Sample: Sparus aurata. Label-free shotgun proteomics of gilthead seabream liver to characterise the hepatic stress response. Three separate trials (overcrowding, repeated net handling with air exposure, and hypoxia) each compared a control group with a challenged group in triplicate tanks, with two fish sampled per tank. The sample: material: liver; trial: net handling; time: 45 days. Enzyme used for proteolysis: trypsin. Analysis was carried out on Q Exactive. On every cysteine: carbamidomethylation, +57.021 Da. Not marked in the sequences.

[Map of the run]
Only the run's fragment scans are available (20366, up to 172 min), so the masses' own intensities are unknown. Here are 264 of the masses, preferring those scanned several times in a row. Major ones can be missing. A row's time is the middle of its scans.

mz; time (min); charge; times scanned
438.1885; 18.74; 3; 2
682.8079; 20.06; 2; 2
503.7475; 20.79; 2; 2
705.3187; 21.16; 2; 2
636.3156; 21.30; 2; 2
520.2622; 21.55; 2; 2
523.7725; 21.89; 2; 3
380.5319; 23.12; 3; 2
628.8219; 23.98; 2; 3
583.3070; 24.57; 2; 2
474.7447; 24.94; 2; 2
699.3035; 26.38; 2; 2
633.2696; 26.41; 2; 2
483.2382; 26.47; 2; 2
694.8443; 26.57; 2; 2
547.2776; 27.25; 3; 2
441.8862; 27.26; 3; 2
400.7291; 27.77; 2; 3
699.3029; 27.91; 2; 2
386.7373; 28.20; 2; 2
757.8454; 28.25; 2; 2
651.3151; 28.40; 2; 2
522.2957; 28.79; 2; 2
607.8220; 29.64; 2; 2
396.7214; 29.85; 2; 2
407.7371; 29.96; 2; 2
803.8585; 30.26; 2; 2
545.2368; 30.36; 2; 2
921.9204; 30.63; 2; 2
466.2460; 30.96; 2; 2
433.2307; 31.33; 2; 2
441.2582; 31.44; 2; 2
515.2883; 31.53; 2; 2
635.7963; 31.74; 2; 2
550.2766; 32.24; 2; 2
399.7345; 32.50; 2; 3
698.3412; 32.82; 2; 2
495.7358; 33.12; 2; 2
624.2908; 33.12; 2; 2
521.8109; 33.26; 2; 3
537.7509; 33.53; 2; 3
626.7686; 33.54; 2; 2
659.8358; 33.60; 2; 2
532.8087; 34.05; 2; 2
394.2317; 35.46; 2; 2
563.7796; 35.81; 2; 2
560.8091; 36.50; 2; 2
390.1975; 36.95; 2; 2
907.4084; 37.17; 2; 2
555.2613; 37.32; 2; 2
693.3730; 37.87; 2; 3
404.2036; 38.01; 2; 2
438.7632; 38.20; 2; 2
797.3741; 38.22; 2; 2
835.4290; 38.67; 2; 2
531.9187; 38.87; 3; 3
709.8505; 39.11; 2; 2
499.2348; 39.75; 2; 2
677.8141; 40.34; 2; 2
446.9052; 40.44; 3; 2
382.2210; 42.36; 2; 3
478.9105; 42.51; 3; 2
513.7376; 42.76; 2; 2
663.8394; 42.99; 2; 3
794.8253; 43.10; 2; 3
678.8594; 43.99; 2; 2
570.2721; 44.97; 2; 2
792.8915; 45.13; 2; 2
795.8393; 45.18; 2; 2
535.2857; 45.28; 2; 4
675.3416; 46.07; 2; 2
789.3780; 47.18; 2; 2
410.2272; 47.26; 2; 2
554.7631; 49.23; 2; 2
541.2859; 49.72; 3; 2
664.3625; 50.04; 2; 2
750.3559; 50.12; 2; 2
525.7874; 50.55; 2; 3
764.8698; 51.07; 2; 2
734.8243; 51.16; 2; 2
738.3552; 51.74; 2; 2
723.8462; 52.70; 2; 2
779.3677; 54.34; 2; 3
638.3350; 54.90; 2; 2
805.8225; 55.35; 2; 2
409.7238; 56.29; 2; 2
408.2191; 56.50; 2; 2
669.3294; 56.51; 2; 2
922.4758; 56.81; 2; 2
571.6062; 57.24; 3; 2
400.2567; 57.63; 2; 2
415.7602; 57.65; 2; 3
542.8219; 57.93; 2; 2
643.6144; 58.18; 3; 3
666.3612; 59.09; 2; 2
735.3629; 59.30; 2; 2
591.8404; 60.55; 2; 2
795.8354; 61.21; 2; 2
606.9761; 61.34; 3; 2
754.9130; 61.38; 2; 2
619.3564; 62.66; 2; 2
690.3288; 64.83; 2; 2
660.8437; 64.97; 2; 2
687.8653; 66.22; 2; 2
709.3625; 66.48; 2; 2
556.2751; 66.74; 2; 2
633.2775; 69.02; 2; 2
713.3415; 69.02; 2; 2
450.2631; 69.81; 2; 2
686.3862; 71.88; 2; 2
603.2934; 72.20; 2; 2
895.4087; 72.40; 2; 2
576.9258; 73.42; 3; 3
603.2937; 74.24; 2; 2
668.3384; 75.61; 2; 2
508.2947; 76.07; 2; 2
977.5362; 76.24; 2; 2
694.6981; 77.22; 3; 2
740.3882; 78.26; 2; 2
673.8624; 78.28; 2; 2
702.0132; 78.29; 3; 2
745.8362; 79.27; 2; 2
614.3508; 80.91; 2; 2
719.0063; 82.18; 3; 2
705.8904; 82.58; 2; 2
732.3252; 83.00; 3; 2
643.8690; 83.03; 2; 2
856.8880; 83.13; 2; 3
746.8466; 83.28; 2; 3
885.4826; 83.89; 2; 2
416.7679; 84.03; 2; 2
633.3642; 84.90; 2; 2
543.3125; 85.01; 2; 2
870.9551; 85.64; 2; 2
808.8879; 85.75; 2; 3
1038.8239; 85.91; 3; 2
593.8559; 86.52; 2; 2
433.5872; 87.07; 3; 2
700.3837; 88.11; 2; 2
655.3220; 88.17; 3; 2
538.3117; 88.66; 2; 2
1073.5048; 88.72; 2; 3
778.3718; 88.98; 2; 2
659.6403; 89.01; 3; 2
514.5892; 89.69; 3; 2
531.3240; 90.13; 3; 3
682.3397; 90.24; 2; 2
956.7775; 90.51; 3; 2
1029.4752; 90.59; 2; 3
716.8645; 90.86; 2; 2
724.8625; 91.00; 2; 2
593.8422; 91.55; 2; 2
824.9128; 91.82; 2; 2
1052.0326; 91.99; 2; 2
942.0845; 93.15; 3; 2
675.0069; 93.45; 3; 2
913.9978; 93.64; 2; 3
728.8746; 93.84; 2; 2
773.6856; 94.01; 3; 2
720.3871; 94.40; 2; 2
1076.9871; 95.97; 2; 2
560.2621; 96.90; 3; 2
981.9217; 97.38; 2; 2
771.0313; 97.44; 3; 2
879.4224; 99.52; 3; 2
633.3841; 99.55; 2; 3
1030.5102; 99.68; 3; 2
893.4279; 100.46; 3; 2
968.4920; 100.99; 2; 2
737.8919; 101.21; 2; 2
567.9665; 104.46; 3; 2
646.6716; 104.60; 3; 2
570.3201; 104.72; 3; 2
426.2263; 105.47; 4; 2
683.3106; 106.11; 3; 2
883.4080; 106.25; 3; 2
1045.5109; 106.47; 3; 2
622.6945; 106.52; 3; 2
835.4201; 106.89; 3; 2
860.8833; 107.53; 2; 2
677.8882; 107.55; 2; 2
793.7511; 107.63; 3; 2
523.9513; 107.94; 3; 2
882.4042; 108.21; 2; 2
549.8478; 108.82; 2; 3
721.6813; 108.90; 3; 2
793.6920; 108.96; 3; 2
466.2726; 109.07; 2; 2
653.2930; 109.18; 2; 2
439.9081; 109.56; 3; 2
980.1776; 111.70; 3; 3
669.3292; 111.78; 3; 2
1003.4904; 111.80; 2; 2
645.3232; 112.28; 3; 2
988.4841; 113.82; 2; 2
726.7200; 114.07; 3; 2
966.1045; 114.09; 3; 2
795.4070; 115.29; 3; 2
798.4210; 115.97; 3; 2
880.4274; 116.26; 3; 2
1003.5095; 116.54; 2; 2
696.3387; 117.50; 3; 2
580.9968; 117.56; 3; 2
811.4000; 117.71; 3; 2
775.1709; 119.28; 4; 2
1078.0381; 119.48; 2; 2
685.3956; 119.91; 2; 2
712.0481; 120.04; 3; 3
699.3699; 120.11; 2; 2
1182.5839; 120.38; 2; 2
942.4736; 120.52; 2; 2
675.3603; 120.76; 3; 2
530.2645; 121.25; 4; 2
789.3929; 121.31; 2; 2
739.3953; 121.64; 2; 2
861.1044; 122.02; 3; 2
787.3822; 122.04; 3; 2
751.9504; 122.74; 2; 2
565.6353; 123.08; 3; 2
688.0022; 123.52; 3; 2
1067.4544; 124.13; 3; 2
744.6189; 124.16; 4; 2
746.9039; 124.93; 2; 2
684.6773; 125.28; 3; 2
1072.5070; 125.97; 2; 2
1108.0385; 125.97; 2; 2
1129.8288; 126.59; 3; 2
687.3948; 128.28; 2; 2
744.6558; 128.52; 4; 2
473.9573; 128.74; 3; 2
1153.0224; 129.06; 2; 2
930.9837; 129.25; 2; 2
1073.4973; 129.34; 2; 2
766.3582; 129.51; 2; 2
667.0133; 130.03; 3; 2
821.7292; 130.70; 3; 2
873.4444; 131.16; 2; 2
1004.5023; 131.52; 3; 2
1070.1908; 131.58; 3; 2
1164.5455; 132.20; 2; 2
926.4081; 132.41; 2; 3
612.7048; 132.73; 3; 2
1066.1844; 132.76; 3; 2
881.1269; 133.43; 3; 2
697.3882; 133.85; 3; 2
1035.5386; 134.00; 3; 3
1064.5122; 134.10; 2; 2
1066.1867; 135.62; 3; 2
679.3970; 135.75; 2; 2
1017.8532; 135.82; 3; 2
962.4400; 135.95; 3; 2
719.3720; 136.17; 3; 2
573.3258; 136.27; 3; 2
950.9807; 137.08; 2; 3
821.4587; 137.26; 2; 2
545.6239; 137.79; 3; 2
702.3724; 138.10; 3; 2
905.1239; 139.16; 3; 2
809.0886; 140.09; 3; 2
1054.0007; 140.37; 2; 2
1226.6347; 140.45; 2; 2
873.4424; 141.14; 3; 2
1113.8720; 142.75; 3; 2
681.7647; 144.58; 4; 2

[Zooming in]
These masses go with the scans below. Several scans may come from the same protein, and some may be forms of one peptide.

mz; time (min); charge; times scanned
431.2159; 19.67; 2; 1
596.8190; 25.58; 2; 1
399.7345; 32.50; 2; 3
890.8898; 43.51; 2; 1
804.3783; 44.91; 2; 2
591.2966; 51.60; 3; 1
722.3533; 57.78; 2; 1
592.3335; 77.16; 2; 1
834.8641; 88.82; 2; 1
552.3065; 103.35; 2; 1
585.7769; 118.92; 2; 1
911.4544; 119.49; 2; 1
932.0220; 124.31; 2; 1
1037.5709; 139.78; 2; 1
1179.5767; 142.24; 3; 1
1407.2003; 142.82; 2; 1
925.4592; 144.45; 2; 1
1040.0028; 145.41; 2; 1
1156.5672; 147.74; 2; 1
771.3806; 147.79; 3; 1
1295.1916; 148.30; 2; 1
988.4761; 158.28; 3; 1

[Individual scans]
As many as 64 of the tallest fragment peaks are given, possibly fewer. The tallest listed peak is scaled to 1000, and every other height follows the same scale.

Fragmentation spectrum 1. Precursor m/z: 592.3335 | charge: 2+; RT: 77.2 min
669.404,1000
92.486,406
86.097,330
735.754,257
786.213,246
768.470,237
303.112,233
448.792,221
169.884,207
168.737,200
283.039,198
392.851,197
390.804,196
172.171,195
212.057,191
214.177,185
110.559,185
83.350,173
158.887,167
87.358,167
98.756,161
Peptide call: MGNIVPLNVAR, probable
Peak labels:
  86.097 L/I immonium
  303.112 b3
  669.404 y6
  768.470 y7

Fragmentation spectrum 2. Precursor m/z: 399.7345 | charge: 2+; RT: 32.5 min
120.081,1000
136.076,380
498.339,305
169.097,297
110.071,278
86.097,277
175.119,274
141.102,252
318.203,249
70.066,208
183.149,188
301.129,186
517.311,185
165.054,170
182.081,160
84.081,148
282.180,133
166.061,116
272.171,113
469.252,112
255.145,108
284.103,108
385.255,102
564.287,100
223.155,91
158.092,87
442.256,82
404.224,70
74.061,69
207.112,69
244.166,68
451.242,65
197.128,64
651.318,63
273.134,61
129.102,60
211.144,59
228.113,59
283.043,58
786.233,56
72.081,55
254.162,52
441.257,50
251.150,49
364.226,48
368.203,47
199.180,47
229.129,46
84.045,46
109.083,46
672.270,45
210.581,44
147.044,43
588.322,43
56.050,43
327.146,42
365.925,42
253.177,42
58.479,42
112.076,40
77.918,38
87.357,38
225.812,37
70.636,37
Peptide call: not identified

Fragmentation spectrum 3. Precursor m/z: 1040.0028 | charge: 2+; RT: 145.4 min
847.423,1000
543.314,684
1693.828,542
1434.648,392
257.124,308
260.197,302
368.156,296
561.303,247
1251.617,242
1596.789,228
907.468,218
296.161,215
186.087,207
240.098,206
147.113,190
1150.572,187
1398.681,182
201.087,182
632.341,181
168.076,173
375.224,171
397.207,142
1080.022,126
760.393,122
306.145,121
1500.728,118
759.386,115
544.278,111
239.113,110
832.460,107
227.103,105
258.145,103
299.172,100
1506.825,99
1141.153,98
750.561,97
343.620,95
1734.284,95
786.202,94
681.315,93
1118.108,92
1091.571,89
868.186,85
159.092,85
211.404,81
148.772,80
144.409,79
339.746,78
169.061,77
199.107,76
Peptide call: QGAEPPTFTGWFQAWDLK, secure
Peak labels:
  147.113 y1
  159.092 W immonium
  168.076 b2-H2O
  169.061 b2-NH3
  186.087 b2
  199.107 PT internal
  201.087 AE internal
  227.103 EP internal
  239.113 b3-H2O
  240.098 b3-NH3
  257.124 b3
  260.197 y2
  296.161 PPT internal
  306.145 FTG internal
  368.156 b4-H2O
  375.224 y3
  544.278 y4-NH3
  561.303 y4
  632.341 y5
  681.315 b7
  760.393 y6
  847.423 y14(2+)
  907.468 y7
  1150.572 y9
  1251.617 y10
  1398.681 y11
  1596.789 y13
  1693.828 y14

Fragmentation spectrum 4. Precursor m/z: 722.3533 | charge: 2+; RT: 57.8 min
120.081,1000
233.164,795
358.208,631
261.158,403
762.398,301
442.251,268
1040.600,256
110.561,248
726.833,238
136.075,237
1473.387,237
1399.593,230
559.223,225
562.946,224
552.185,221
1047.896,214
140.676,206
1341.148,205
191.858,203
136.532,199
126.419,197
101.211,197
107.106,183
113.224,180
Peptide call: FLEEYTTTTPNK, probable
Peak labels:
  120.081 F immonium
  136.075 Y immonium
  233.164 a2
  261.158 b2
  358.208 y3
  762.398 y7

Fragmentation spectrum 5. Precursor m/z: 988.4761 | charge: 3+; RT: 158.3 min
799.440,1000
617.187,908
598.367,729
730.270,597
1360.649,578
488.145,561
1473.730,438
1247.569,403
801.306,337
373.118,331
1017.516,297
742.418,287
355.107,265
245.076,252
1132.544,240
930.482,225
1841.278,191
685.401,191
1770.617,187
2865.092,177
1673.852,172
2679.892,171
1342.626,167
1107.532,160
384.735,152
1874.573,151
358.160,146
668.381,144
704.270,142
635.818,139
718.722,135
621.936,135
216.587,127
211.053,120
Peptide call: CTQ(-nh3)DELAASAFLTVLLDDSMGGSPVQVR, favoured
Peak labels:
  245.076 DE internal
  355.107 b3-H2O
  358.160 DEL internal
  373.118 b3
  488.145 b4
  598.367 y5
  617.187 b5
  685.401 y6
  730.270 b6
  742.418 y7
  799.440 y8
  801.306 b7
  930.482 y9
  1017.516 y10
  1132.544 y11
  1247.569 y12
  1360.649 y13
  1473.730 y14
  1673.852 y16

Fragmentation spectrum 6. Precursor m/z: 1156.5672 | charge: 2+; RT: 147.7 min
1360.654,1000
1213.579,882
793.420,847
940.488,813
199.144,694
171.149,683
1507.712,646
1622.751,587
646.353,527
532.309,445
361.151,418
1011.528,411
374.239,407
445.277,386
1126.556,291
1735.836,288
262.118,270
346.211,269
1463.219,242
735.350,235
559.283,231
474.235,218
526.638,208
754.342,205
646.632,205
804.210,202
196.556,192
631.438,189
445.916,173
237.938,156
Peptide call: VVFSGSLDFFSDAFFNSAVQK, secure
Peak labels:
  171.149 a2
  199.144 b2
  262.118 FN internal
  346.211 b3
  374.239 y3
  445.277 y4
  532.309 y5
  559.283 b6-H2O
  646.353 y6
  793.420 y7
  940.488 y8
  1011.528 y9
  1126.556 y10
  1213.579 y11
  1360.654 y12
  1507.712 y13
  1622.751 y14
  1735.836 y15

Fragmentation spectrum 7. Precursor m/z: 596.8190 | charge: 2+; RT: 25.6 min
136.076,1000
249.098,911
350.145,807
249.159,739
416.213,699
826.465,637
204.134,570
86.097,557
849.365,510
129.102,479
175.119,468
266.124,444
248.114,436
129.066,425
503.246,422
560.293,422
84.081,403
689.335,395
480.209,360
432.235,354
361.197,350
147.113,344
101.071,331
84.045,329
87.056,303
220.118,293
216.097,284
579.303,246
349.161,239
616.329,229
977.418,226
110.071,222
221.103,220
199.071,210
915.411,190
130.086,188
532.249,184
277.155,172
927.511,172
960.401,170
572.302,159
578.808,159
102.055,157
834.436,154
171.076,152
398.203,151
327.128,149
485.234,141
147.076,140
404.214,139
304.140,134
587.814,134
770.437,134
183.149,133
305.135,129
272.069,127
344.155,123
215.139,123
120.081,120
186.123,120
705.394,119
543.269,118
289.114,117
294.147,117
Peptide call: QHTPILSPDGK, secure
Peak labels:
  84.045 Q-NH3 immonium
  84.081 K-NH3 immonium
  86.097 L/I immonium
  101.071 a1
  110.071 H immonium
  129.102 y1-H2O
  130.086 y1-NH3
  147.113 y1
  186.123 y2-H2O
  204.134 y2
  248.114 b2-H2O
  249.098 b2-NH3
  266.124 b2
  349.161 b3-H2O
  350.145 b3-NH3
  398.203 y4-H2O
  416.213 y4
  485.234 y5-H2O
  503.246 y5
  587.814 precursor-H2O(2+)
  616.329 y6
  826.465 y8
  927.511 y9
Looks chimeric with: TNQCEQAWR (2+), giving y1 175.119, b2 216.097, b3 344.155, y2 361.197, y3 432.235, y4 560.293, y5 689.335, y6 849.365, y7 977.418

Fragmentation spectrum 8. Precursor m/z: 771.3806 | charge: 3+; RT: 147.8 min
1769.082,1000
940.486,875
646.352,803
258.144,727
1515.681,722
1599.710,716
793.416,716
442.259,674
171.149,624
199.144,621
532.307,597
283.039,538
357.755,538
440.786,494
Same neutral mass as scan 6, at another charge and at about the same time. Shared peaks include scan 6's b2, y5, y6, y7 and y8.
Peptide call: VVFSGSLDFFSDAFFNSAVQK, probable
Peak labels:
  171.149 a2
  199.144 b2
  258.144 y2-NH3
  532.307 y5
  646.352 y6
  793.416 y7
  940.486 y8

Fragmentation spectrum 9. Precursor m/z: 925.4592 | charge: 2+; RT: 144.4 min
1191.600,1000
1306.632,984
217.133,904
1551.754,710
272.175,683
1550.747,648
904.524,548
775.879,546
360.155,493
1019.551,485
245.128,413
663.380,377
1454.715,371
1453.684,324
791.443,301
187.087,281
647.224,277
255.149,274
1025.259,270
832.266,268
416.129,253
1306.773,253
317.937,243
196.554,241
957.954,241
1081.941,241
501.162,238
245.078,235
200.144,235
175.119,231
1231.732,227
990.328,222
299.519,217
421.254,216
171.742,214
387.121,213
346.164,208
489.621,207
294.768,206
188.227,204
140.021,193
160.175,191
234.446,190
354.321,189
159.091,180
Peptide call: WIPFDGDDIQLEFVR, secure
Peak labels:
  159.091 W immonium
  175.119 y1
  217.133 PF-CO internal
  245.128 PF internal
  272.175 a2
  360.155 PFD internal
  421.254 y3
  663.380 y5
  775.879 y13(2+)
  791.443 y6
  904.524 y7
  1019.551 y8
  1191.600 y10
  1306.632 y11
  1453.684 y12
  1550.747 y13
  1551.754 y13 M+1

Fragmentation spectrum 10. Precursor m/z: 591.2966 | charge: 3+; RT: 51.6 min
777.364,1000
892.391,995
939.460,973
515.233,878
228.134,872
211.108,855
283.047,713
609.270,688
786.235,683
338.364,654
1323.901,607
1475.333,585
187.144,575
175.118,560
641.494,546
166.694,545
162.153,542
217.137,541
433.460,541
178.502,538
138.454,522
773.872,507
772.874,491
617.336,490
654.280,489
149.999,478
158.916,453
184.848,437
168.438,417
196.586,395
Peptide call: VQITLSTHDCGGLSQR, probable
Peak labels:
  175.118 y1
  211.108 b2-NH3
  228.134 b2
  515.233 y9(2+)
  609.270 y11(2+)
  617.336 y6
  772.874 y14(2+)
  777.364 y7
  892.391 y8

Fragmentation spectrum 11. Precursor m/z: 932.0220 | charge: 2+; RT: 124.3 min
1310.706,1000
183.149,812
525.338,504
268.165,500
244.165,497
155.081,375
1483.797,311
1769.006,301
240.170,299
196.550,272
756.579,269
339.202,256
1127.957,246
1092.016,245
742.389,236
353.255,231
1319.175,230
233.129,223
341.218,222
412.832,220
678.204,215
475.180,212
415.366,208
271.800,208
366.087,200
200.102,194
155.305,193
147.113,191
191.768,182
Peptide call: IGPIATPDFIQNAPALPK, probable
Peak labels:
  147.113 y1
  240.170 a3
  244.165 y2
  268.165 b3
  339.202 GPIA internal
  525.338 y5
  1310.706 y12

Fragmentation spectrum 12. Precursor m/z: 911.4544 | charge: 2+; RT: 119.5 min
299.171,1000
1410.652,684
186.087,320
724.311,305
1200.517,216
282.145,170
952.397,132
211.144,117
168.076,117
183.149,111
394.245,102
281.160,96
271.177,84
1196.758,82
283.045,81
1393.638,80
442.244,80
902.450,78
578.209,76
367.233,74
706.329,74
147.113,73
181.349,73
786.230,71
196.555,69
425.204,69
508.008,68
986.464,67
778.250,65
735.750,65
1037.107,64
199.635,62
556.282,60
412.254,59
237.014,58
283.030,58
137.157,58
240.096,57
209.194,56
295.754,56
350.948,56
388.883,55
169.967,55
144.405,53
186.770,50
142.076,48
Peptide call: QGLLPLTFNNPSDYDK, secure
Peak labels:
  147.113 y1
  168.076 b2-H2O
  183.149 LP-CO internal
  186.087 b2
  211.144 LP internal
  271.177 a3
  281.160 b3-H2O
  282.145 b3-NH3
  299.171 b3
  394.245 b4-H2O
  412.254 b4
  425.204 y3
  578.209 PSDYD internal
  724.311 y6
  902.450 precursor-H2O(2+)
  952.397 y8
  1200.517 y10
  1393.638 y12-NH3
  1410.652 y12

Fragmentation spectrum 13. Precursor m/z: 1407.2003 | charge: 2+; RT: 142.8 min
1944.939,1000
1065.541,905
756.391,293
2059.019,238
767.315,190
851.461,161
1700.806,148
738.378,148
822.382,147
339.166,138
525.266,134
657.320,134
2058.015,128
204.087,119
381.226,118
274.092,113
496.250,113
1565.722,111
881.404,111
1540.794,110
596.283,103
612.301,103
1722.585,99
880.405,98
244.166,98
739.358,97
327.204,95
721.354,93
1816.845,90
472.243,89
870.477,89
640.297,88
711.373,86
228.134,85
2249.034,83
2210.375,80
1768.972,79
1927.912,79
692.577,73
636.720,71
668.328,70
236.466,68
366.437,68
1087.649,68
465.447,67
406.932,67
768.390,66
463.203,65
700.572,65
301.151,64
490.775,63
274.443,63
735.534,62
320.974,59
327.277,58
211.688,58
Peptide call: ATGAELNVLPFCSQFIPMEVIDHPK, probable
Peak labels:
  228.134 LN internal
  244.166 y2
  301.151 b4
  327.204 LNV internal
  381.226 y3
  496.250 y4
  525.266 b6-H2O
  640.297 b7-NH3
  657.320 b7
  738.378 b8-H2O
  739.358 b8-NH3
  756.391 b8
  767.315 PFCSQF internal
  851.461 b9-H2O
  1065.541 y9
  1540.794 y13
  1700.806 y14
  1927.912 y16-NH3
  1944.939 y16
  2058.015 y17
  2059.019 y17 M+1

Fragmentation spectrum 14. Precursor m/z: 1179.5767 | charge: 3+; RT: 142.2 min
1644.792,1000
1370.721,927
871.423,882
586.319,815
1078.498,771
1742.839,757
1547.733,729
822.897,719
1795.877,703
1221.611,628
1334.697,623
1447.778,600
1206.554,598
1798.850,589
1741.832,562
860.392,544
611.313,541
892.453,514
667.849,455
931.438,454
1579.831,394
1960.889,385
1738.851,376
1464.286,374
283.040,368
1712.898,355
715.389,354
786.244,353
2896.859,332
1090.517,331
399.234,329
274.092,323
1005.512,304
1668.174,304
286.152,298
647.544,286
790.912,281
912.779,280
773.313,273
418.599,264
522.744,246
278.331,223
Peptide call: ERLPPPSDDTLILMCGPPPMIQFACNPNLDK, secure
Peak labels:
  286.152 b2
  399.234 b3
  586.319 y5
  611.313 b11(2+)
  667.849 b12(2+)
  715.389 b13-H2O(2+)
  822.897 y14(2+)
  860.392 y7
  871.423 y15(2+)
  892.453 b8
  931.438 y8
  1078.498 y9
  1090.517 b10-H2O
  1206.554 y10
  1221.611 b11
  1334.697 b12
  1447.778 b13
  1547.733 y13
  1644.792 y14
  1738.851 b15
  1741.832 y15
  1742.839 y15 M+1
  1795.877 b16
  1798.850 y16

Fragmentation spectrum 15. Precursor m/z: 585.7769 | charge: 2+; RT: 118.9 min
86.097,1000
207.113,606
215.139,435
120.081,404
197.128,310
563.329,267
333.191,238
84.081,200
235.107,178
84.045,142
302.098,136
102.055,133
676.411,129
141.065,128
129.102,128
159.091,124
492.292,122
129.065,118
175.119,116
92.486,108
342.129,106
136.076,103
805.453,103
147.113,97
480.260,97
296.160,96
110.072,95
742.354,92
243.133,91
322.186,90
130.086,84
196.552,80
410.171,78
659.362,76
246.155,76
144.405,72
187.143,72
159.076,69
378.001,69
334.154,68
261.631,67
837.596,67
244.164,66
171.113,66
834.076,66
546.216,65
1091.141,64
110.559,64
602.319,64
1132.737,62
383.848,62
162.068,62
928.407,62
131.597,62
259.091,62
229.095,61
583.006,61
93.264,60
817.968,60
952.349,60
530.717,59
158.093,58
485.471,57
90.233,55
Peptide call: EIADDFFWK, favoured
Peak labels:
  84.045 E-H2O immonium
  84.081 K-NH3 immonium
  86.097 L/I immonium
  102.055 a1
  120.081 F immonium
  129.102 y1-H2O
  130.086 y1-NH3
  147.113 y1
  159.091 W immonium
  215.139 a2
  243.133 b2
  296.160 b3-H2O
  302.098 ADD internal
  333.191 y2
  410.171 DFF internal
  480.260 y3
  742.354 y5

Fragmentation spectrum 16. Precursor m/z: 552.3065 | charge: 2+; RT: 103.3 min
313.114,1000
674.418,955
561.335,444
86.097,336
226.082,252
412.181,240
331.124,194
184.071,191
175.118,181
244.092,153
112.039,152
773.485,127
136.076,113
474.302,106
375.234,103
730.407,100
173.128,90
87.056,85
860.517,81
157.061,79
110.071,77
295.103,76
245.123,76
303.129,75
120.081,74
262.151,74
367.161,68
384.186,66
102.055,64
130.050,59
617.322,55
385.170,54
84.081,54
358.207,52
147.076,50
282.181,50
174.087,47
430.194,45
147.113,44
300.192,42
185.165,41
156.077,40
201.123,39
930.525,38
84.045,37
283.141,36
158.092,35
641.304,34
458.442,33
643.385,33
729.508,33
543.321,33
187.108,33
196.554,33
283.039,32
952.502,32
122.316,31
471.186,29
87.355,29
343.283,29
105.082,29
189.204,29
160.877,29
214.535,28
Peptide call: (ac)-SNSVISVISR, secure
Peak labels:
  86.097 L/I immonium
  87.056 N immonium
  102.055 a1
  130.050 b1
  158.092 y1-NH3
  173.128 IS-CO internal
  175.118 y1
  187.108 SV internal
  201.123 IS internal
  226.082 b2-H2O
  244.092 b2
  245.123 y2-NH3
  262.151 y2
  282.181 SVI-H2O internal
  300.192 SVI internal
  303.129 a3
  313.114 b3-H2O
  331.124 b3
  358.207 y3-NH3
  375.234 y3
  412.181 b4-H2O
  430.194 b4
  474.302 y4
  543.321 y5-H2O
  561.335 y5
  674.418 y6
  773.485 y7
  860.517 y8

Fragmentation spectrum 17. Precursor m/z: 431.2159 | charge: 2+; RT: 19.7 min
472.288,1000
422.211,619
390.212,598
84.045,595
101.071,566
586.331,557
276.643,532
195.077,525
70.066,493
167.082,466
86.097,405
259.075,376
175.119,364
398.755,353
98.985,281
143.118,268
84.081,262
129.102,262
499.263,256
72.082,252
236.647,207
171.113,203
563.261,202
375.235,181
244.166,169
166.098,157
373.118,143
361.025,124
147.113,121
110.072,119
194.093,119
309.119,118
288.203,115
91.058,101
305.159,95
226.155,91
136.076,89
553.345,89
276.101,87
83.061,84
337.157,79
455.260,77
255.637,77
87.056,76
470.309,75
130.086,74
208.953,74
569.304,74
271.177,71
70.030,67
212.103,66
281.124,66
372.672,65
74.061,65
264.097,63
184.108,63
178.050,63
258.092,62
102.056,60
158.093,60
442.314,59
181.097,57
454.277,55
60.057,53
Peptide call: QM(ox)NPSIR, secure
Peak labels:
  70.066 P immonium
  84.045 Q-NH3 immonium
  86.097 L/I immonium
  87.056 N immonium
  101.071 a1
  158.093 y1-NH3
  175.119 y1
  212.103 b2-CH4SO
  236.647 y4(2+)
  258.092 b2-H2O
  259.075 b2-NH3
  271.177 y2-NH3
  276.101 b2
  288.203 y2
  373.118 b3-NH3
  375.235 y3
  422.211 precursor-H2O(2+)
  454.277 y4-H2O
  455.260 y4-NH3
  472.288 y4
  569.304 y5-NH3
  586.331 y5

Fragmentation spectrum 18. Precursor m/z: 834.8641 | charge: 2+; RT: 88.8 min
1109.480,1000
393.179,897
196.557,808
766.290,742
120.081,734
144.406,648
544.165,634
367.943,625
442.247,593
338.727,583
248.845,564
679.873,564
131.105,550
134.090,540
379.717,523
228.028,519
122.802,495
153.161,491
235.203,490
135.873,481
Peptide call: FPNSNPFVEEDMDK, uncertain
Peak labels:
  120.081 F immonium
  393.179 y3
  766.290 y6
  1109.480 y9

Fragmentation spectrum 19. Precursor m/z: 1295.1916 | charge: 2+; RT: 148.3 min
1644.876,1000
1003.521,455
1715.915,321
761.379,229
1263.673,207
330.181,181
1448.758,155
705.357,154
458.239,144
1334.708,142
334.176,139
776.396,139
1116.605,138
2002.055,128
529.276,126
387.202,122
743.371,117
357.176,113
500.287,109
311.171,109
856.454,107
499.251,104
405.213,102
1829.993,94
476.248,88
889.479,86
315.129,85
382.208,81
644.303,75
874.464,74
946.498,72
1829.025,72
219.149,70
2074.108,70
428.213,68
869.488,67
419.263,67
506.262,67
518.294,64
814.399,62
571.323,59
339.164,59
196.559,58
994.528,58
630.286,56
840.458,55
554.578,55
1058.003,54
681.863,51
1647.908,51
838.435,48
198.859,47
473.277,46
Peptide call: LSFVAAGDLAPVNAFIGGLAAQEVMK, secure
Peak labels:
  311.171 PVN internal
  315.129 AAGD internal
  330.181 b3-H2O
  334.176 SFV internal
  339.164 QEV-H2O internal
  357.176 QEV internal
  382.208 APVN internal
  405.213 SFVA internal
  428.213 AQEV internal
  500.287 b5-H2O
  506.262 y4
  518.294 b5
  529.276 PVNAF internal
  571.323 b6-H2O
  705.357 y6
  743.371 b8-H2O
  761.379 b8
  776.396 y7
  856.454 b9-H2O
  874.464 b9
  889.479 y8
  946.498 y9
  1003.521 y10
  1116.605 y11
  1263.673 y12
  1334.708 y13
  1448.758 y14
  1644.876 y16
  1715.915 y17

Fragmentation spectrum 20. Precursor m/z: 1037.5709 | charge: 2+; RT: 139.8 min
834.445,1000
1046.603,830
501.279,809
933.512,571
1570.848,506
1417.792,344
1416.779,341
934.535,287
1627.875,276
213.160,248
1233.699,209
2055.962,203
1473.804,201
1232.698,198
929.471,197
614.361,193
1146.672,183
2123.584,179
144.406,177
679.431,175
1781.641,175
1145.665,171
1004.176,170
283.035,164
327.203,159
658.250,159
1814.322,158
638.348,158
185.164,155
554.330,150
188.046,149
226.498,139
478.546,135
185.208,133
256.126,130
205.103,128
Peptide call: VLFSGPGPSSVLVGYLPQTR, secure
Peak labels:
  185.164 a2
  213.160 b2
  501.279 y4
  614.361 y5
  834.445 y7
  929.471 b10
  933.512 y8
  1046.603 y9
  1145.665 y10
  1146.672 y10 M+1
  1232.698 y11
  1233.699 y11 M+1
  1416.779 y13
  1417.792 y13 M+1
  1473.804 y14
  1570.848 y15
  1627.875 y16

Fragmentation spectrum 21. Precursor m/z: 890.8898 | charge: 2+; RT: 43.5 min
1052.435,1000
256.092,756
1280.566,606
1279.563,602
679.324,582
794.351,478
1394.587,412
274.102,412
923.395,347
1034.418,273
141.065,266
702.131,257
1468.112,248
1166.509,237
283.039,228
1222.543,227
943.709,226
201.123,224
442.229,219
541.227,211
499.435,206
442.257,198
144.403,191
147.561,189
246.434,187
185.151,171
Peptide call: GTDLDGGIEEDSGEGTTK, probable
Peak labels:
  141.065 b2-H2O
  256.092 b3-H2O
  274.102 b3
  541.227 b6-H2O
  679.324 y7
  794.351 y8
  923.395 y9
  1034.418 y10-H2O
  1052.435 y10
  1222.543 y12
  1279.563 y13
  1280.566 y13 M+1
  1394.587 y14

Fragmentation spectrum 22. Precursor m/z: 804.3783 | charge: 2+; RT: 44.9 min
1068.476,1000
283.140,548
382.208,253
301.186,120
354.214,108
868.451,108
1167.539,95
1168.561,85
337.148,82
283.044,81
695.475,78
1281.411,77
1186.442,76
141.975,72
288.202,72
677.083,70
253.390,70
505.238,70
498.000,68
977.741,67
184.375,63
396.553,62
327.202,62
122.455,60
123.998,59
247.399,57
Peptide call: SAPGQVPTGSVCYER, uncertain
Peak labels:
  283.140 PGQ internal
  382.208 PGQV internal
  1068.476 y9
  1167.539 y10

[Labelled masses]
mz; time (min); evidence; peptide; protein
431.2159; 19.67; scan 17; QM(ox)NPSIR; uba1
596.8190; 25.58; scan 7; QHTPILSPDGK; AMT
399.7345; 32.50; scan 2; not assigned; -
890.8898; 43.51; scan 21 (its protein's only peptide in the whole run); GTDLDGGIEEDSGEGTTK; CASP3 (rests on one peptide)
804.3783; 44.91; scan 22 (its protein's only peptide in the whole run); SAPGQVPTGSVCYER (uncertain); CSDE1, if the peptide is right (rests on one peptide)
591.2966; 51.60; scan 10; VQITLSTHDCGGLSQR; PCBD1
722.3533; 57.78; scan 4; FLEEYTTTTPNK; DAD1
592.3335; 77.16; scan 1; MGNIVPLNVAR; a variant or close relative of Cytochrome P450 2J6-like (A0A671W4Q3)
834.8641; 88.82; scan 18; FPNSNPFVEEDMDK (uncertain); EIF3D, if the peptide is right
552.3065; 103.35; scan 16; (ac)-SNSVISVISR; DAD1
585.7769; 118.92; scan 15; EIADDFFWK (uncertain); acss2l, if the peptide is right
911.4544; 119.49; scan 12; QGLLPLTFNNPSDYDK; ACO2
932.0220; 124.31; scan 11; IGPIATPDFIQNAPALPK; acss2l
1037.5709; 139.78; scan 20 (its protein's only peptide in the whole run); VLFSGPGPSSVLVGYLPQTR; si:dkey-261l7.2 (rests on one peptide)
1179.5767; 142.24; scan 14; ERLPPPSDDTLILMCGPPPMIQFACNPNLDK; CYB5R3
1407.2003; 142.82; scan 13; ATGAELNVLPFCSQFIPMEVIDHPK; ALDH1L1
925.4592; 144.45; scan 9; WIPFDGDDIQLEFVR; DDOST
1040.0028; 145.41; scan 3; QGAEPPTFTGWFQAWDLK; scinlb
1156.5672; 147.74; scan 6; VVFSGSLDFFSDAFFNSAVQK; DDOST
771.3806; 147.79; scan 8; VVFSGSLDFFSDAFFNSAVQK; DDOST
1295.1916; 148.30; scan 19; LSFVAAGDLAPVNAFIGGLAAQEVMK; uba1
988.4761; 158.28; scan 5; CTQ(-nh3)DELAASAFLTVLLDDSMGGSPVQVR (uncertain); scinlb, if the peptide is right

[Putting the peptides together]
- Scans 4 and 16: 2 peptides of Dolichyl-diphosphooligosaccharide--protein glycosyltransferase subunit DAD1 (DAD1, A0A671X6N2). These scans cover residues 2-23 of its 113 residues.
- Scans 6, 8 and 9: 2 peptides of Dolichyl-diphosphooligosaccharide--protein glycosyltransferase 48 kDa subunit (DDOST, A0A671URB6). These scans cover residues 265-285 and 355-369 of its 466 residues.
- Scans 17 and 19: 2 peptides of E1 ubiquitin-activating enzyme (uba1, A0A671UQN0). These scans cover residues 419-444 and 571-577 of its 1090 residues.